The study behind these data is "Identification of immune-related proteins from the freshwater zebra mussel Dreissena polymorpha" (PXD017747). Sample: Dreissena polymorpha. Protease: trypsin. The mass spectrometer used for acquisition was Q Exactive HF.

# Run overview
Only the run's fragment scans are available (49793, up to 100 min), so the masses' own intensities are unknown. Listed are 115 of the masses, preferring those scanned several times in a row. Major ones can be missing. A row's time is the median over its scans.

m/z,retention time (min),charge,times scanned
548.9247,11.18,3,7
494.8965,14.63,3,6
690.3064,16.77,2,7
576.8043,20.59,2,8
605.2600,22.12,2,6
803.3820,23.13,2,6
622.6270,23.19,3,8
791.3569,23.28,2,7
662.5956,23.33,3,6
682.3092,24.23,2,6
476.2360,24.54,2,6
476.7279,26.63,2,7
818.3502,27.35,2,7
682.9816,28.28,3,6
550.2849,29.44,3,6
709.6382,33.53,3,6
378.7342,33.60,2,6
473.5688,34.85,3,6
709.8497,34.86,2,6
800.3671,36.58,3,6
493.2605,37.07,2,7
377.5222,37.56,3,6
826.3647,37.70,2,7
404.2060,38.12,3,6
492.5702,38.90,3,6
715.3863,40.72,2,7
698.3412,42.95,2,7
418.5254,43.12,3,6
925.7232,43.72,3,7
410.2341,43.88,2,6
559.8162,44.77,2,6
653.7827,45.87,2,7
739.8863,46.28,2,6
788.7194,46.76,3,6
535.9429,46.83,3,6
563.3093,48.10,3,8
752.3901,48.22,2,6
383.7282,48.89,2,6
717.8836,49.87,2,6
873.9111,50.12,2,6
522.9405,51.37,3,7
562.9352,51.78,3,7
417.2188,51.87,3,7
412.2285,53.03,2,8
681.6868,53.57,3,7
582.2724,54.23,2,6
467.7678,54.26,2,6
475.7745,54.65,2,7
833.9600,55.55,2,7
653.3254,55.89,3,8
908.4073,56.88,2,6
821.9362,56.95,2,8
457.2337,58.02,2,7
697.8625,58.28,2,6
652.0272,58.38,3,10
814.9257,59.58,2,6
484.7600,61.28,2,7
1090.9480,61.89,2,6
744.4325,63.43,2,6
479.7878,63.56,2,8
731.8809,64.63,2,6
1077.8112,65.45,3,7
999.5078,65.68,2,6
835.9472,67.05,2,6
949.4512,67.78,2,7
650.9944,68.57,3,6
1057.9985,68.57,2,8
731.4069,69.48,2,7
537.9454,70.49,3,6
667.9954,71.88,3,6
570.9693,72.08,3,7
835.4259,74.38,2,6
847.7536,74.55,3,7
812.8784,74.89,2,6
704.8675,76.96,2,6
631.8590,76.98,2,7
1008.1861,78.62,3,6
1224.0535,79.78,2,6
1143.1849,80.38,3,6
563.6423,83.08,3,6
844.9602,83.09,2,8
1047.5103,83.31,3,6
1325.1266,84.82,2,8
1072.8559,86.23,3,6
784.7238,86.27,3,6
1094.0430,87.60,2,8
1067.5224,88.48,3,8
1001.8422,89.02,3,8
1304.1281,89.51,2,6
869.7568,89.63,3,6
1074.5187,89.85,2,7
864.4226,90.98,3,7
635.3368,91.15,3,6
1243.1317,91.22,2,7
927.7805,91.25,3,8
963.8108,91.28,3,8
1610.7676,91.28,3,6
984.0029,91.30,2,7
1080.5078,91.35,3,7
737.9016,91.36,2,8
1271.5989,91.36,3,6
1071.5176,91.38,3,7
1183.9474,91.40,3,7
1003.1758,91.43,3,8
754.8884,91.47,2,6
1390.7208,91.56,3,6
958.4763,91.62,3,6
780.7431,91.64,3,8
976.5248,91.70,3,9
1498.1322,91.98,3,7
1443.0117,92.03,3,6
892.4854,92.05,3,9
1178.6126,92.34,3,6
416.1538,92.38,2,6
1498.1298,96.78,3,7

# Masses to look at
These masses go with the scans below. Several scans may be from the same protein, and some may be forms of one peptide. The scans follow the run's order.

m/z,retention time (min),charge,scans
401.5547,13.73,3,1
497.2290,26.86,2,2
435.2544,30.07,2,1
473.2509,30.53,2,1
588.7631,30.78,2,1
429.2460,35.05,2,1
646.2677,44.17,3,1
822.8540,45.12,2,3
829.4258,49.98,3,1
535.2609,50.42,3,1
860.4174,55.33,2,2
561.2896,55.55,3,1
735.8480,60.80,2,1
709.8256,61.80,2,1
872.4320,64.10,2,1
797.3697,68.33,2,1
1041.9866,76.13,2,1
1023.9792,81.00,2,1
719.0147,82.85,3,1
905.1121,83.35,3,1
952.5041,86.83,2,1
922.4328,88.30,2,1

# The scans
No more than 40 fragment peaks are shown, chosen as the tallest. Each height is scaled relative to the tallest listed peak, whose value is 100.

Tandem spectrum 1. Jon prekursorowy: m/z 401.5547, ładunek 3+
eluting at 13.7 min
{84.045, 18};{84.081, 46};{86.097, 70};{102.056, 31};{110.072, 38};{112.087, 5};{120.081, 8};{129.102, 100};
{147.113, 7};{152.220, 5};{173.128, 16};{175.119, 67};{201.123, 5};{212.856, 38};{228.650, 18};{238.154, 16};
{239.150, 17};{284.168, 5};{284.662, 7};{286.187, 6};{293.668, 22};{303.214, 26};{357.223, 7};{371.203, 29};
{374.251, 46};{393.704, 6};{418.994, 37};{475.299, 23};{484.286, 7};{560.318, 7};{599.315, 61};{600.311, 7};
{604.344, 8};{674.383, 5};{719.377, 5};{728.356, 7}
Fragment ions: 175.119 is y1 +R, 303.214 is y2 +K, 374.251 is y3 +A, 475.299 is y4 +T, 238.154 is y4^2, 604.344 is y5 +E, 719.377 is y6 +D, 371.203 is b3 +VRD, 484.286 is b4 +L, 599.315 is b5 +D, 728.356 is b6 +E, 286.187 is y2-17, 357.223 is y3-17, 293.668 is y5-18^2, 239.150 is b2-17, 84.045 is E-18 immonium, 84.081 is K-17 immonium, 86.097 is L/I immonium, 102.056 is E immonium, 112.087 is R-17 immonium
Putative IDs:
  VRDLDETAKR: near certain
Protein: SH3 domain-containing protein (DPMN_194384, A0A9D3XYY4)

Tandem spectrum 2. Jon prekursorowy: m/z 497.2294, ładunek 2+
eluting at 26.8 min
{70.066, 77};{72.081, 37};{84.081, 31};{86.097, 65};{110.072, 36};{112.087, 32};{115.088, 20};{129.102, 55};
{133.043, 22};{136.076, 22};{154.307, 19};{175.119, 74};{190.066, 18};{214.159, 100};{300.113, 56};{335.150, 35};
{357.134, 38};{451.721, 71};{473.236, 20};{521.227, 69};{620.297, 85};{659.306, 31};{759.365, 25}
Fragment ions: 175.119 is y1 +R, 335.150 is y2 +C[Carbamidomethyl], 521.227 is y3 +W, 473.236 is b4, 84.081 is K-17 immonium, 112.087 is R-17 immonium, 133.043 is C(cam) immonium
Putative IDs:
  KEQSWC[Carbamidomethyl]R: long shot
Protein: Uncharacterized protein (DPMN_095636, A0A9D4L8C2), if the peptide is right

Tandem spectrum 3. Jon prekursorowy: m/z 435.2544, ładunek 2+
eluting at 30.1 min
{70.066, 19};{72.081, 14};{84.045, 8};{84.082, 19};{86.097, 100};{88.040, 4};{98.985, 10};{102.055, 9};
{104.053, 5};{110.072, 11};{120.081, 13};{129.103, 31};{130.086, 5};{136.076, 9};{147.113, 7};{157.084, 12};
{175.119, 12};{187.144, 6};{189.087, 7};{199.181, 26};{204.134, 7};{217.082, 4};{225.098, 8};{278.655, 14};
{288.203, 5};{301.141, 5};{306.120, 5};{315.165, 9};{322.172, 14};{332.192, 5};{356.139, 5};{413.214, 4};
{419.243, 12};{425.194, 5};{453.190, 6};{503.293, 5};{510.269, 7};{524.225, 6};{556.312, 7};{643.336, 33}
Fragment ions: 175.119 is y1 +R, 288.203 is y2 +L, 419.243 is y3 +M, 278.655 is y4^2 +H, 643.336 is y5 +S, 322.172 is y5^2, 199.181 is a2, 225.098 is internal SH, 356.139 is internal SHM, 86.097 is L/I immonium, 104.053 is M immonium, 110.072 is H immonium
Putative IDs:
  LISHMLR: near certain
Protein: Bleomycin hydrolase (DPMN_015176, A0A9D4ND52)

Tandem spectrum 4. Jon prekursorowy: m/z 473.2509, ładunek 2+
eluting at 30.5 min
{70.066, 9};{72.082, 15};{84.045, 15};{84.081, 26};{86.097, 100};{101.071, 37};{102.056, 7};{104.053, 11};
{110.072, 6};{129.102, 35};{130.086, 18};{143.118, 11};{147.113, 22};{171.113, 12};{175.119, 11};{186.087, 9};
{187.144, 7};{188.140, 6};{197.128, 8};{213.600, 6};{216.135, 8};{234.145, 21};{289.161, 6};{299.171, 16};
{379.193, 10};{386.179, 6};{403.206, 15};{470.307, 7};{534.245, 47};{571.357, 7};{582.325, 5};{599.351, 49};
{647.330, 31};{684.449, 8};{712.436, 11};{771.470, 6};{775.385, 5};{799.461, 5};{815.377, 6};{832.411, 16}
Fragment ions: 175.119 is y1 +R, 289.161 is y2 +N, 403.206 is y3 +N, 534.245 is y4 +M, 647.330 is y5 +I, 775.385 is y6 +Q, 832.411 is y7 +G, 171.113 is b2 +LG, 299.171 is b3 +Q, 386.179 is y3-17, 815.377 is y7-17, 143.118 is a2, 186.087 is internal GQ, 84.045 is Q-17 immonium, 86.097 is L/I immonium, 101.071 is Q immonium, 104.053 is M immonium
Putative IDs:
  LGQIMNNR: near certain
Protein: Bleomycin hydrolase (DPMN_015176, A0A9D4ND52)

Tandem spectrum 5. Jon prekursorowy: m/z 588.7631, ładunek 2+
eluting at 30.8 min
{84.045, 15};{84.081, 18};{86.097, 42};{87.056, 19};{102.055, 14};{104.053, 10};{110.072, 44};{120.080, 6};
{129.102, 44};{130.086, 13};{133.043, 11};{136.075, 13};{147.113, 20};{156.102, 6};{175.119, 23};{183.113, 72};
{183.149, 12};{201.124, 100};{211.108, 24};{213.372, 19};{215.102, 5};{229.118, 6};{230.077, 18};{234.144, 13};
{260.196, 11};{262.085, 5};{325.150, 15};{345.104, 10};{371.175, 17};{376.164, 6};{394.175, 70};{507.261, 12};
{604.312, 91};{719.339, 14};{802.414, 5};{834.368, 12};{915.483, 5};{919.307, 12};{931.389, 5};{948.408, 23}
Fragment ions: 147.113 is y1 +K, 234.144 is y2 +S, 394.175 is y3 +C[Carbamidomethyl], 507.261 is y4 +I, 604.312 is y5 +P, 719.339 is y6 +D, 834.368 is y7 +D, 948.408 is y8 +N, 229.118 is b2 +EV, 129.102 is y1-18, 130.086 is y1-17, 376.164 is y3-18, 931.389 is y8-17, 211.108 is b2-18, 325.150 is b3-18, 102.055 is a1, 201.124 is a2, 230.077 is internal ND, 345.104 is internal NDD, 371.175 is internal PIC[Carbamidomethyl], 84.045 is E-18 immonium, 84.081 is K-17 immonium, 86.097 is L/I immonium, 87.056 is N immonium, 133.043 is C(cam) immonium
Putative IDs:
  EVNDDPIC[Carbamidomethyl]SK: near certain
Protein: Uncharacterized protein (DPMN_103552, A0A9D4HEH7)

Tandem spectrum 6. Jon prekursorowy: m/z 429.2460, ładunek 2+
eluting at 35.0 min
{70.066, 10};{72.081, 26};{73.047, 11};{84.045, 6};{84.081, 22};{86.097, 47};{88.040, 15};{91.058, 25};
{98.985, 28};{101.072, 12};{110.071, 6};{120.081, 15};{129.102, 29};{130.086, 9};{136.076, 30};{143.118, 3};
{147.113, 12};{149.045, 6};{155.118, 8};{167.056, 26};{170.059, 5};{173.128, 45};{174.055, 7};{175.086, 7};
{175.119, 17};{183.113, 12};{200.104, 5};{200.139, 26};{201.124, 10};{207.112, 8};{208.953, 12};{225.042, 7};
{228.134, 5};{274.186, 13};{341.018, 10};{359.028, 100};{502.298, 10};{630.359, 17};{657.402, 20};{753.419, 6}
Fragment ions: 175.119 is y1 +R, 274.186 is y2 +V, 502.298 is y4 +VE, 630.359 is y5 +Q, 228.134 is b2 +NL, 200.139 is a2, 72.081 is V immonium, 84.045 is E-18 immonium, 86.097 is L/I immonium, 101.072 is Q immonium
Putative IDs:
  NLQVEVR: toss-up
Protein: Chorein N-terminal domain-containing protein (DPMN_029313, A0A9D4LYH3), if the peptide is right

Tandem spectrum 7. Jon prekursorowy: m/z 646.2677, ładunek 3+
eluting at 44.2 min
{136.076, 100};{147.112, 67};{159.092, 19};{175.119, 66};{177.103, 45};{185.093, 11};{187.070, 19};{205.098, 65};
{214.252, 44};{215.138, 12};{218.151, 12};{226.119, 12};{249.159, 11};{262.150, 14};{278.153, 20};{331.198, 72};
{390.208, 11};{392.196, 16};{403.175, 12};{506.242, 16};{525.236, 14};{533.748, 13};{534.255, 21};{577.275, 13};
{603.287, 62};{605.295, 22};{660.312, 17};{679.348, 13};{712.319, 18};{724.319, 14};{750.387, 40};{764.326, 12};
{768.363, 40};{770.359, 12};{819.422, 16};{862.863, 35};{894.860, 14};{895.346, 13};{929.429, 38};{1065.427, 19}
Fragment ions: 147.112 is y1 +K, 278.153 is y2 +M, 392.196 is y3 +N, 506.242 is y4 +N, 577.275 is y5 +A, 724.319 is y6 +M[Oxidation], 894.860 is y15^2, 205.098 is b2 +FG, 403.175 is b7^2, 895.346 is b15^2, 660.312 is y6-64, 862.863 is y15-64^2, 177.103 is a2, 136.076 is Y immonium
Putative IDs:
  FGEDAERYEDM[Oxidation]ANNMK as its M+1 isotope: near certain
Protein: 14-3-3 domain-containing protein (DPMN_086258, A0A9D3YH81)

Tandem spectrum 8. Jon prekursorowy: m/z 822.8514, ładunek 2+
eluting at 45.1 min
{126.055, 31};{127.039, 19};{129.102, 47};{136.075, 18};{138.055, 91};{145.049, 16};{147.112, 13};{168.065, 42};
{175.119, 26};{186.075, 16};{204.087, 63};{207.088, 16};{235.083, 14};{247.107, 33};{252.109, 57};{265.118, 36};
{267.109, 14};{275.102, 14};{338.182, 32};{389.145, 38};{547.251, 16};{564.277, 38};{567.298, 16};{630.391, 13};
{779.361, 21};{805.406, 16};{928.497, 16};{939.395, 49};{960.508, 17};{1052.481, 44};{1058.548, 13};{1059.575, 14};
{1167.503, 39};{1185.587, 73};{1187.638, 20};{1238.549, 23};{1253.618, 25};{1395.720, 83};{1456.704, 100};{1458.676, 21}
Fragment ions: 175.119 is y1 +R, 338.182 is y2 +Y, 564.277 is y4 +PE, 779.361 is y6 +TN, 939.395 is y7 +C[Carbamidomethyl], 1052.481 is y8 +L, 1167.503 is y9 +D, 1238.549 is y10 +A, 547.251 is y4-17, 275.102 is b2-18, 389.145 is b3-18, 265.118 is a2, 136.075 is Y immonium
Putative IDs:
  EYNADLC[Carbamidomethyl]TNPEYR: near certain
Protein: Uncharacterized protein (DPMN_103552, A0A9D4HEH7)

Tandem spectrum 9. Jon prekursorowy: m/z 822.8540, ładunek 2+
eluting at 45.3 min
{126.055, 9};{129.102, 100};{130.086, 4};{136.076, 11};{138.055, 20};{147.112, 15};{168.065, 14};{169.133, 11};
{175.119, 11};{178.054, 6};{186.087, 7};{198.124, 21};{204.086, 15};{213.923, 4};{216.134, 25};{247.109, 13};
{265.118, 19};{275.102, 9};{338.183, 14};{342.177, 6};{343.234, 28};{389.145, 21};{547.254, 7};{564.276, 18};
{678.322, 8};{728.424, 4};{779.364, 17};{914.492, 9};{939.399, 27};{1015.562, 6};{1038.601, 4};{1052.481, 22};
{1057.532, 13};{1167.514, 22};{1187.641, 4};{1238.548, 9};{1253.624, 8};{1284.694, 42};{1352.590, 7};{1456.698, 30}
Same precursor as scan 8 and at about the same time. Recurring here: that scan's y1, y2, y4, y6, y7, y8, y9 and y10.
Fragment ions: 175.119 is y1 +R, 338.183 is y2 +Y, 564.276 is y4 +PE, 678.322 is y5 +N, 779.364 is y6 +T, 939.399 is y7 +C[Carbamidomethyl], 1052.481 is y8 +L, 1167.514 is y9 +D, 1238.548 is y10 +A, 1352.590 is y11 +N, 547.254 is y4-17, 275.102 is b2-18, 389.145 is b3-18, 265.118 is a2, 136.076 is Y immonium
Putative IDs:
  EYNADLC[Carbamidomethyl]TNPEYR: near certain
Protein: Uncharacterized protein (DPMN_103552, A0A9D4HEH7)

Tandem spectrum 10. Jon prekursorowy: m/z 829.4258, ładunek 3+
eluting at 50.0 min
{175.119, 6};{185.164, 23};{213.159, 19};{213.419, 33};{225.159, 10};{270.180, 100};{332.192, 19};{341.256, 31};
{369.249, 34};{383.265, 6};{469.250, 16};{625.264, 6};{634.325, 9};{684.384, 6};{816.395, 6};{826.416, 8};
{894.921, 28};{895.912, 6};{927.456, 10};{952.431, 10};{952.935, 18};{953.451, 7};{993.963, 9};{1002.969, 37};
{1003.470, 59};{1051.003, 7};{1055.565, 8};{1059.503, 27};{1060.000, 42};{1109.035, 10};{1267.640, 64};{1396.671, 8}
Fragment ions: 332.192 is y3 +NAK, 469.250 is y4 +H, 826.416 is y8, 927.456 is y9 +T, 1055.565 is y10 +K, 1267.640 is y12 +PD, 634.325 is y12^2, 1396.671 is y13 +E, 894.921 is y17^2, 952.431 is y18^2 +D, 1002.969 is y19^2 +T, 1059.503 is y20^2 +I, 1109.035 is y21^2 +V, 270.180 is b3 +VGI, 369.249 is b4 +V, 993.963 is y19-18^2, 1051.003 is y20-17^2, 341.256 is a4, 185.164 is internal IV-28, 213.159 is internal IV, 383.265 is internal GIVI, 952.935 is y18^2 13C, 1003.470 is y19^2 13C, 1060.000 is y20^2 13C
Putative IDs:
  VGIVITDGTSFEPDKTAQSAHNAK: near certain
Protein: Uncharacterized protein (DPMN_103552, A0A9D4HEH7)

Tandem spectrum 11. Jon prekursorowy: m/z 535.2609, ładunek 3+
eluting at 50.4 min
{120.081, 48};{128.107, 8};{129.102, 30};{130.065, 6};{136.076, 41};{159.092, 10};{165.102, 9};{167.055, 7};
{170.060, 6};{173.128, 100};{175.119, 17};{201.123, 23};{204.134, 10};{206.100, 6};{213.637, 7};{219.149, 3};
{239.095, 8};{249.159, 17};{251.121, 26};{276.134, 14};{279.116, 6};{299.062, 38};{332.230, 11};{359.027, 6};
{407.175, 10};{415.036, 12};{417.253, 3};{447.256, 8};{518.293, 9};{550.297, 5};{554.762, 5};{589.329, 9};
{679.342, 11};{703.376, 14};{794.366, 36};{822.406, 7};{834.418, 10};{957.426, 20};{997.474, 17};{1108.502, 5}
Fragment ions: 204.134 is y2 +GK, 332.230 is y3 +K, 447.256 is y4 +D, 518.293 is y5 +A, 589.329 is y6 +A, 703.376 is y7 +N, 834.418 is y8 +M, 997.474 is y9 +Y, 201.123 is b2 +TV, 129.102 is y1-18, 1108.502 is y10-17, 554.762 is y10-17^2, 173.128 is a2, 251.121 is internal MF-28, 276.134 is internal FQ, 279.116 is internal MF, 407.175 is internal MFQ, 120.081 is F immonium, 136.076 is Y immonium
Putative IDs:
  TVMFQYMNAADKGK: near certain
Protein: Bleomycin hydrolase (DPMN_015176, A0A9D4ND52)
Apparently also in the isolation window: IYDEFVER, 2+, precursor 535.76. Ions: 175.119 is y1, 550.297 is y4, 679.342 is y5, 794.366 is y6, 957.426 is y7

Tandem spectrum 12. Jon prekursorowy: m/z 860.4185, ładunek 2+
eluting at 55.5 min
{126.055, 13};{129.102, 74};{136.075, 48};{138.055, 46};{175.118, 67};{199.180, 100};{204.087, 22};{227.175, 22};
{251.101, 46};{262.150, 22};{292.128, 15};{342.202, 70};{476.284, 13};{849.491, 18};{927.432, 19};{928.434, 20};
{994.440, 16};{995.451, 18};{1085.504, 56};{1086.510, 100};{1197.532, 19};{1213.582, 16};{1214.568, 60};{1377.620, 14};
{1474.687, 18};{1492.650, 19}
Fragment ions: 175.118 is y1 +R, 262.150 is y2 +S, 476.284 is y4 +TI, 927.432 is y7 +C[Carbamidomethyl]QY, 1085.504 is y9 +GT, 227.175 is b2 +LI, 342.202 is b3 +D, 199.180 is a2, 292.128 is internal YQ, 136.075 is Y immonium, 928.434 is y7 13C, 1086.510 is y9 13C
Putative IDs:
  LIDYQGTC[Carbamidomethyl]QYTISR as its M+2 isotope: very likely
Protein: Uncharacterized protein (DPMN_194311, A0A9D3Y5R8)

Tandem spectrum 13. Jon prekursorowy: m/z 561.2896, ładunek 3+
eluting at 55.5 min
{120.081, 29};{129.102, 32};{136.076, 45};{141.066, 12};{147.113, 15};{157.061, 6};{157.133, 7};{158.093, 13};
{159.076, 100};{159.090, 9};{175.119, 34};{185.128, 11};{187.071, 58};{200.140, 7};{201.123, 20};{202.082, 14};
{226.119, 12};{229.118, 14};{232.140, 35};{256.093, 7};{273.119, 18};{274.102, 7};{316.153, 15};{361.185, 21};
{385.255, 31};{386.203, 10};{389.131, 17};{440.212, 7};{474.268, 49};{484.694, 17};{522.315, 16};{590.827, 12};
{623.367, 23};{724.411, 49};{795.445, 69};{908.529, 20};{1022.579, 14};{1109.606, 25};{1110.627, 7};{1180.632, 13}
Fragment ions: 175.119 is y1 +R, 385.255 is y3 +PI, 522.315 is y4 +H, 623.367 is y5 +T, 724.411 is y6 +T, 795.445 is y7 +A, 908.529 is y8 +L, 1022.579 is y9 +N, 1109.606 is y10 +S, 1180.632 is y11 +A, 590.827 is y11^2, 187.071 is b2 +DA, 274.102 is b3 +S, 389.131 is b4 +D, 158.093 is y1-17, 256.093 is b3-18, 159.076 is a2, 157.133 is internal IA-28, 185.128 is internal IA, 201.123 is internal DI-28, 202.082 is internal SN, 229.118 is internal DI, 273.119 is internal ASN, 316.153 is internal SDI, 386.203 is internal IASN
Putative IDs:
  DASDIASNLATTHPIR: near certain
Protein: 14-3-3 domain-containing protein (DPMN_086258, A0A9D3YH81)

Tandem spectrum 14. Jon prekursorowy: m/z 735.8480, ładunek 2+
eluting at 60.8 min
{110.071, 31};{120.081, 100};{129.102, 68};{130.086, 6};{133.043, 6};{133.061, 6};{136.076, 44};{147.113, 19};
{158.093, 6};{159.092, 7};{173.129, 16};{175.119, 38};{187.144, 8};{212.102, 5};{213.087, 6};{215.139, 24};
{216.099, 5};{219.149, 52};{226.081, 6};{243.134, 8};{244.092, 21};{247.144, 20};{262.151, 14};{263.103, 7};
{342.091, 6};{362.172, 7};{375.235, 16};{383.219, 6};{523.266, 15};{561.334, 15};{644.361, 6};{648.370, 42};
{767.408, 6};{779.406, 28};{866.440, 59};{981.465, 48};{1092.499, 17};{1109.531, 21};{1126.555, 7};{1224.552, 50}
Fragment ions: 175.119 is y1 +R, 262.151 is y2 +S, 375.235 is y3 +I, 561.334 is y5 +SV, 648.370 is y6 +S, 779.406 is y7 +M, 866.440 is y8 +S, 981.465 is y9 +D, 1109.531 is y10 +Q, 1224.552 is y11 +D, 247.144 is b2 +VF, 362.172 is b3 +D, 158.093 is y1-17, 1092.499 is y10-17, 219.149 is a2, 216.099 is internal DQ-28, 244.092 is internal DQ, 263.103 is internal FD, 120.081 is F immonium
Putative IDs:
  VFDQDSMSSVISR: near certain
Protein: Secernin-2 (DPMN_063396, A0A9D4HJ25)

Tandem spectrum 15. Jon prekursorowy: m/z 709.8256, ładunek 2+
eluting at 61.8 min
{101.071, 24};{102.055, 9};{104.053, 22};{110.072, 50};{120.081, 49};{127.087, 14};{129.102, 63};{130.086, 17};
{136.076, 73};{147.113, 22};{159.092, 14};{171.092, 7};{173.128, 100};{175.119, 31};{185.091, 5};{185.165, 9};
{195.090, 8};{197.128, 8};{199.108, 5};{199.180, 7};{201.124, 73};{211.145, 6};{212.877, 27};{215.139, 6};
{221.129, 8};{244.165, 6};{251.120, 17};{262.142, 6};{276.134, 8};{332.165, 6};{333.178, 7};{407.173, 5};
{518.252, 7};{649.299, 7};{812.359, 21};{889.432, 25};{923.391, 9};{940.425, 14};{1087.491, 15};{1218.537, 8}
Compared with scan 11, this peptide measures about 185.12 Da lighter. Recurring here: scan 11's b2. Shifted by that mass: that scan's y7 to 518.252 (y5 here), y8 to 649.299 (y6 here), y9 to 812.359 (y7 here).
Fragment ions: 147.113 is y1 +K, 262.142 is y2 +D, 333.178 is y3 +A, 518.252 is y5 +NA, 649.299 is y6 +M, 812.359 is y7 +Y, 940.425 is y8 +Q, 1087.491 is y9 +F, 1218.537 is y10 +M, 201.124 is b2 +TV, 332.165 is b3 +M, 129.102 is y1-18, 130.086 is y1-17, 923.391 is y8-17, 173.128 is a2, 276.134 is internal FQ, 407.173 is internal MFQ, 101.071 is Q immonium, 104.053 is M immonium, 120.081 is F immonium, 136.076 is Y immonium
Putative IDs:
  TVMFQYMNAADK: near certain
Protein: Bleomycin hydrolase (DPMN_015176, A0A9D4ND52)

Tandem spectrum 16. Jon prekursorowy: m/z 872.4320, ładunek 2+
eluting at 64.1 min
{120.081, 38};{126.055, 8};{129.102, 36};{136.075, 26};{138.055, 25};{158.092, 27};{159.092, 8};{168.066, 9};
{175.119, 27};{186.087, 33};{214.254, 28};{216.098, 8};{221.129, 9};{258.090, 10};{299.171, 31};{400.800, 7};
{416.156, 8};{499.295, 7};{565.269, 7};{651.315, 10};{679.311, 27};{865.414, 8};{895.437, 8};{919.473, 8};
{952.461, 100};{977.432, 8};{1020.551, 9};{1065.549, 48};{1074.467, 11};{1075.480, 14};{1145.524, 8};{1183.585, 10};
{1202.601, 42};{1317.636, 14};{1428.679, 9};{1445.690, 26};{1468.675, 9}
Fragment ions: 175.119 is y1 +R, 895.437 is y7, 952.461 is y8 +G, 1065.549 is y9 +I, 1202.601 is y10 +H, 1317.636 is y11 +D, 1445.690 is y12 +Q, 186.087 is b2 +NA, 299.171 is b3 +I, 679.311 is b6 +QDH, 1428.679 is y12-17, 158.092 is a2, 136.075 is Y immonium, 159.092 is W immonium
Putative IDs:
  NAIQDHIGSLNWGYR: near certain
Protein: Uncharacterized protein (DPMN_121039, A0A9D4JP42)

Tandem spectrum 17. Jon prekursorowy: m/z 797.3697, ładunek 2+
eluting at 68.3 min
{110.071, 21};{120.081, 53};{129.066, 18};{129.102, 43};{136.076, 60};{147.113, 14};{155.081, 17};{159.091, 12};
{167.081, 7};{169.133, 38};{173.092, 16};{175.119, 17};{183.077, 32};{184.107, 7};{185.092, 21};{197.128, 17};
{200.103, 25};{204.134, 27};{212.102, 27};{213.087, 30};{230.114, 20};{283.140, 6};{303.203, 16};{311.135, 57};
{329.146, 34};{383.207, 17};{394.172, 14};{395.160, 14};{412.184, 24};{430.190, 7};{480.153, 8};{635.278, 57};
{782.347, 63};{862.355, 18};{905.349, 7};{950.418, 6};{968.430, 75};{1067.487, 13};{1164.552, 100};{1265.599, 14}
Fragment ions: 147.113 is y1 +K, 204.134 is y2 +G, 303.203 is y3 +V, 635.278 is y6 +GC[Carbamidomethyl]D, 782.347 is y7 +F, 968.430 is y8 +W, 1164.552 is y10 +PV, 1265.599 is y11 +T, 329.146 is b3 +EAQ, 430.190 is b4 +T, 129.102 is y1-18, 950.418 is y8-18, 183.077 is b2-18, 311.135 is b3-18, 412.184 is b4-18, 173.092 is a2, 169.133 is internal PV-28, 197.128 is internal PV, 200.103 is internal AQ, 212.102 is internal QT-18, 230.114 is internal QT, 383.207 is internal PVW, 480.153 is internal FGC[Carbamidomethyl]D, 120.081 is F immonium, 159.091 is W immonium
Putative IDs:
  EAQTPVWFGC[Carbamidomethyl]DVGK: near certain
Protein: Bleomycin hydrolase (DPMN_015176, A0A9D4ND52)

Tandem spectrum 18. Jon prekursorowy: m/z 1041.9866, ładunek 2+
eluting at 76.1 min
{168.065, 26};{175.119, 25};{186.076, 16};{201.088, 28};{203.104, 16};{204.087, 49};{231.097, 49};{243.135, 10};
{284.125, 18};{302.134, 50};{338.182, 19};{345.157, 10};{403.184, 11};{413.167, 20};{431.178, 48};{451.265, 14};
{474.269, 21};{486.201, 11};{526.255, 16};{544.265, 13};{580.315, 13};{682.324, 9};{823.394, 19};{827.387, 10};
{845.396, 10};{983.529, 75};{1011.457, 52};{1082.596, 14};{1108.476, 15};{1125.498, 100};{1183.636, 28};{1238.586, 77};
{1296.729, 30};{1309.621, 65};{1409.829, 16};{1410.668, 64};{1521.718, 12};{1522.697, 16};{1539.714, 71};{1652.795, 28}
Fragment ions: 175.119 is y1 +R, 338.182 is y2 +Y, 451.265 is y3 +I, 580.315 is y4 +E, 823.394 is y6 +NE, 1011.457 is y8 +GM, 1125.498 is y9 +N, 1238.586 is y10 +I, 1309.621 is y11 +A, 1410.668 is y12 +T, 1539.714 is y13 +E, 1652.795 is y14 +I, 231.097 is b2 +TE, 302.134 is b3 +A, 431.178 is b4 +E, 544.265 is b5 +I, 845.396 is b8 +ETA, 1108.476 is y9-17, 1522.697 is y13-17, 284.125 is b3-18, 413.167 is b4-18, 526.255 is b5-18, 827.387 is b8-18, 203.104 is a2, 403.184 is a4, 201.088 is internal EA, 243.135 is internal EI
Putative IDs:
  TEAEIETAINGMNEEIYR: near certain
Protein: Bleomycin hydrolase (DPMN_015176, A0A9D4ND52)

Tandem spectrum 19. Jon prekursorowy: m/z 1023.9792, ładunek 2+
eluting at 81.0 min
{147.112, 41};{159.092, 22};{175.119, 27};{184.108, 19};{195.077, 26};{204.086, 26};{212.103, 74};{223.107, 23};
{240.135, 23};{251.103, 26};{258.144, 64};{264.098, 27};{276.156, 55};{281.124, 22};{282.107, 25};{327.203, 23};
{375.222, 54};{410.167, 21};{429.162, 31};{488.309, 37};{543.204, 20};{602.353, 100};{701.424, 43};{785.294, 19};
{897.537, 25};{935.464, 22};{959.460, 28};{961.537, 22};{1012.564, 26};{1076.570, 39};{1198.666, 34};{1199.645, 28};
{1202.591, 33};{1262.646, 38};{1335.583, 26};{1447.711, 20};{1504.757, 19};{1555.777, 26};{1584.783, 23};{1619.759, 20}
Fragment ions: 147.112 is y1 +K, 276.156 is y2 +E, 375.222 is y3 +V, 488.309 is y4 +L, 602.353 is y5 +N, 701.424 is y6 +V, 961.537 is y8 +M[Oxidation]L, 1076.570 is y9 +D, 1262.646 is y10 +W, 1447.711 is y12 +GQ, 1504.757 is y13 +G, 1619.759 is y14 +D, 212.103 is b2 +NP, 543.204 is b5 +SED, 785.294 is b8 +GGQ, 258.144 is y2-18, 897.537 is y8-64, 1012.564 is y9-64, 1555.777 is y14-64, 195.077 is b2-17, 281.124 is b3-18, 282.107 is b3-17, 410.167 is b4-18, 184.108 is a2, 327.203 is internal LVN, 429.162 is internal PSED, 159.092 is W immonium
Putative IDs:
  NPSEDGGQWDM[Oxidation]LVNLVEK: near certain
Protein: Bleomycin hydrolase (DPMN_015176, A0A9D4ND52)

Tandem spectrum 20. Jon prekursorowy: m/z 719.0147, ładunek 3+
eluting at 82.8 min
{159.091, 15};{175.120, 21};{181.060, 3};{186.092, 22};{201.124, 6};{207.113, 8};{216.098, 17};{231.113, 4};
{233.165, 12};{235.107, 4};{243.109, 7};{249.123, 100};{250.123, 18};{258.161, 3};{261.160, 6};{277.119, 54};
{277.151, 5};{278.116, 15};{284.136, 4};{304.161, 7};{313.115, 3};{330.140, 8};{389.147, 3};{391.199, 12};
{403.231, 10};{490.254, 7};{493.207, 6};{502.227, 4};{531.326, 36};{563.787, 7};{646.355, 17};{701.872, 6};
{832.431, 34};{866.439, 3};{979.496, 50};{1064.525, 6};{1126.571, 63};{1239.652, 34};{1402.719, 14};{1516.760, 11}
Fragment ions: 175.120 is y1 +R, 304.161 is y2 +E, 403.231 is y3 +V, 531.326 is y4 +K, 646.355 is y5 +D, 832.431 is y6 +W, 979.496 is y7 +F, 490.254 is y7^2, 1126.571 is y8 +F, 563.787 is y8^2, 1239.652 is y9 +L, 1402.719 is y10 +Y, 1516.760 is y11 +N, 866.439 is y13^2 +SQ, 277.119 is b2 +FE, 493.207 is b4-18, 249.123 is a2, 207.113 is internal FS-28, 216.098 is internal SQ, 233.165 is internal LF-28, 235.107 is internal FS, 243.109 is internal QN, 261.160 is internal LF, 278.116 is internal NY, 330.140 is internal SQN, 391.199 is internal NYL, 159.091 is W immonium
Putative IDs:
  FEFSQNYLFFWDKVER: near certain
Protein: Bleomycin hydrolase (DPMN_015176, A0A9D4ND52)

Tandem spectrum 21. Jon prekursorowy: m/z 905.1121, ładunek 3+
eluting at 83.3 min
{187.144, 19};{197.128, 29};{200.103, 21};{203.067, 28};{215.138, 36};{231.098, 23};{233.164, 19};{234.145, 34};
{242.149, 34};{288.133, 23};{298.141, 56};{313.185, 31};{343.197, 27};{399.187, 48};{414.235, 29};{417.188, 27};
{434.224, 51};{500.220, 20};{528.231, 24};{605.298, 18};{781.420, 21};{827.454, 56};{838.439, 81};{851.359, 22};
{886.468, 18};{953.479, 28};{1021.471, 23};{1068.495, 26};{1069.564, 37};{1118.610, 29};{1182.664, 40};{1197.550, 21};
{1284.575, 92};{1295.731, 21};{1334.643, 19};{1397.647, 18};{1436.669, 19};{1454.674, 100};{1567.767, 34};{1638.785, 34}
Fragment ions: none made
Putative IDs: unassigned
Some peaks fit a peptide that may have been co-isolated: DSITEWTIQAIGISEDDGPHIAESK, 3+, precursor 904.77. Ions: 203.067 is b2, 234.145 is y2, 434.224 is y4, 781.420 is y7, 838.439 is y8, 1068.495 is y10, 1284.575 is y12, 1397.647 is y13, 1454.674 is y14, 1567.767 is y15

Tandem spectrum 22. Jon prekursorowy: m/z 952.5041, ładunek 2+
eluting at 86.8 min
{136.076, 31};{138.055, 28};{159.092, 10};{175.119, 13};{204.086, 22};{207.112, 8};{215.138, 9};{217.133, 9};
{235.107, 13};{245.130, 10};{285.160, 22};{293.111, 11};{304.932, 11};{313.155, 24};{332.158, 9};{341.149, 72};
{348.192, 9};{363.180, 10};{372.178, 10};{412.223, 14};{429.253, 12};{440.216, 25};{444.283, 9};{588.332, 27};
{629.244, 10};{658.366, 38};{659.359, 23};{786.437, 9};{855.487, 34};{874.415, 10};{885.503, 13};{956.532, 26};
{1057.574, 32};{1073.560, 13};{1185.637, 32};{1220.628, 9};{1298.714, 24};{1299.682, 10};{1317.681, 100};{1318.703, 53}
Fragment ions: 175.119 is y1 +R, 363.180 is y3 +MG, 658.366 is y6 +PVV, 786.437 is y7 +Q, 885.503 is y8 +V, 956.532 is y9 +A, 1057.574 is y10 +T, 1185.637 is y11 +Q, 1298.714 is y12 +L, 235.107 is b2 +SF, 348.192 is b3 +L, 207.112 is a2, 372.178 is internal LEE
Putative IDs:
  SFLEELQTAVQPVVMGR: near certain
Protein: Vacuolar protein sorting-associated protein 45 (DPMN_114455, A0A9D4KJG1)

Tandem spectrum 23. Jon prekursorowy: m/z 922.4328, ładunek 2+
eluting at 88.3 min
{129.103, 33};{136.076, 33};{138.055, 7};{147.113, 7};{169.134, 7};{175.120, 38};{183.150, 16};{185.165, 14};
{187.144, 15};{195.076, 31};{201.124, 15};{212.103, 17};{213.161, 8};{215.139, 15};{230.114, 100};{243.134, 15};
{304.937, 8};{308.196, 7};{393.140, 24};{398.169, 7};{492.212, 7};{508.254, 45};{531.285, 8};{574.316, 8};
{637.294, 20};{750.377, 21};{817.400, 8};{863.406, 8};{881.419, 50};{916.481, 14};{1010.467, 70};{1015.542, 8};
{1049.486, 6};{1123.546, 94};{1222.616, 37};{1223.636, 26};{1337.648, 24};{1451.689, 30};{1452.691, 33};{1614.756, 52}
Fragment ions: 175.120 is y1 +R, 508.254 is y4 +GFE, 637.294 is y5 +E, 750.377 is y6 +L, 881.419 is y7 +M, 1010.467 is y8 +E, 1123.546 is y9 +L, 1222.616 is y10 +V, 1337.648 is y11 +D, 1451.689 is y12 +N, 1614.756 is y13 +Y, 230.114 is b2 +TQ, 863.406 is y7-18, 212.103 is b2-18, 185.165 is internal VL-28, 213.161 is internal VL, 215.139 is internal LE-28, 243.134 is internal LE, 393.140 is internal YND, 492.212 is internal YNDV, 136.076 is Y immonium, 1452.691 is y12 13C
Putative IDs:
  TQYNDVLEMLEGFER: near certain
Protein: Chorein N-terminal domain-containing protein (DPMN_029313, A0A9D4LYH3)

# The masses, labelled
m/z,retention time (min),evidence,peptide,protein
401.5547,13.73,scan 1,VRDLDETAKR,SH3 domain-containing protein (A0A9D3XYY4)
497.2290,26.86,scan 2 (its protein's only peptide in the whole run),KEQSWC[Carbamidomethyl]R (only a guess),"Uncharacterized protein (A0A9D4L8C2), if the peptide is right (rests on one peptide)"
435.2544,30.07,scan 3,LISHMLR,Bleomycin hydrolase (A0A9D4ND52)
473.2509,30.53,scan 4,LGQIMNNR,Bleomycin hydrolase (A0A9D4ND52)
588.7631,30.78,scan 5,EVNDDPIC[Carbamidomethyl]SK,Uncharacterized protein (A0A9D4HEH7)
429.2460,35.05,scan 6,NLQVEVR (uncertain),"Chorein N-terminal domain-containing protein (A0A9D4LYH3), if the peptide is right"
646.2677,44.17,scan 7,FGEDAERYEDM[Oxidation]ANNMK as its M+1 isotope,14-3-3 domain-containing protein (A0A9D3YH81)
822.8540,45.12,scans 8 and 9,EYNADLC[Carbamidomethyl]TNPEYR,Uncharacterized protein (A0A9D4HEH7)
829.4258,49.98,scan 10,VGIVITDGTSFEPDKTAQSAHNAK,Uncharacterized protein (A0A9D4HEH7)
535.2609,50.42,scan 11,TVMFQYMNAADKGK,Bleomycin hydrolase (A0A9D4ND52)
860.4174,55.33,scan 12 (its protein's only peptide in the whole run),LIDYQGTC[Carbamidomethyl]QYTISR as its M+2 isotope,Uncharacterized protein (A0A9D3Y5R8) (rests on one peptide)
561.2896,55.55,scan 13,DASDIASNLATTHPIR,14-3-3 domain-containing protein (A0A9D3YH81)
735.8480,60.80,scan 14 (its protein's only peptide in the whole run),VFDQDSMSSVISR,Secernin-2 (A0A9D4HJ25) (rests on one peptide)
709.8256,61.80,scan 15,TVMFQYMNAADK,Bleomycin hydrolase (A0A9D4ND52)
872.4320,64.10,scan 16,NAIQDHIGSLNWGYR,Uncharacterized protein (A0A9D4JP42)
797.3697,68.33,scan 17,EAQTPVWFGC[Carbamidomethyl]DVGK,Bleomycin hydrolase (A0A9D4ND52)
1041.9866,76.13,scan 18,TEAEIETAINGMNEEIYR,Bleomycin hydrolase (A0A9D4ND52)
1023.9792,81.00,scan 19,NPSEDGGQWDM[Oxidation]LVNLVEK,Bleomycin hydrolase (A0A9D4ND52)
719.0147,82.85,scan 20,FEFSQNYLFFWDKVER,Bleomycin hydrolase (A0A9D4ND52)
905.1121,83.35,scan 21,unlabelled,-
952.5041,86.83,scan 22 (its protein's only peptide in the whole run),SFLEELQTAVQPVVMGR,Vacuolar protein sorting-associated protein 45 (A0A9D4KJG1) (rests on one peptide)
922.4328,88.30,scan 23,TQYNDVLEMLEGFER,Chorein N-terminal domain-containing protein (A0A9D4LYH3)

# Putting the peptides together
- Scans 3, 4, 11, 15, 17, 18, 19 and 20: 8 peptides of Bleomycin hydrolase (DPMN_015176, A0A9D4ND52). These scans cover residues 95-110, 132-156, 177-184, 201-218, 230-243 and 330-343 of its 467 residues.
- Scans 5, 8, 9 and 10: 3 peptides of Uncharacterized protein (DPMN_103552, A0A9D4HEH7). These scans cover residues 98-107, 665-688 and 1690-1702 of its 1768 residues.
- Scans 7 and 13: 2 peptides of 14-3-3 domain-containing protein (DPMN_086258, A0A9D3YH81). These scans cover residues 13-28 and 156-171 of its 247 residues.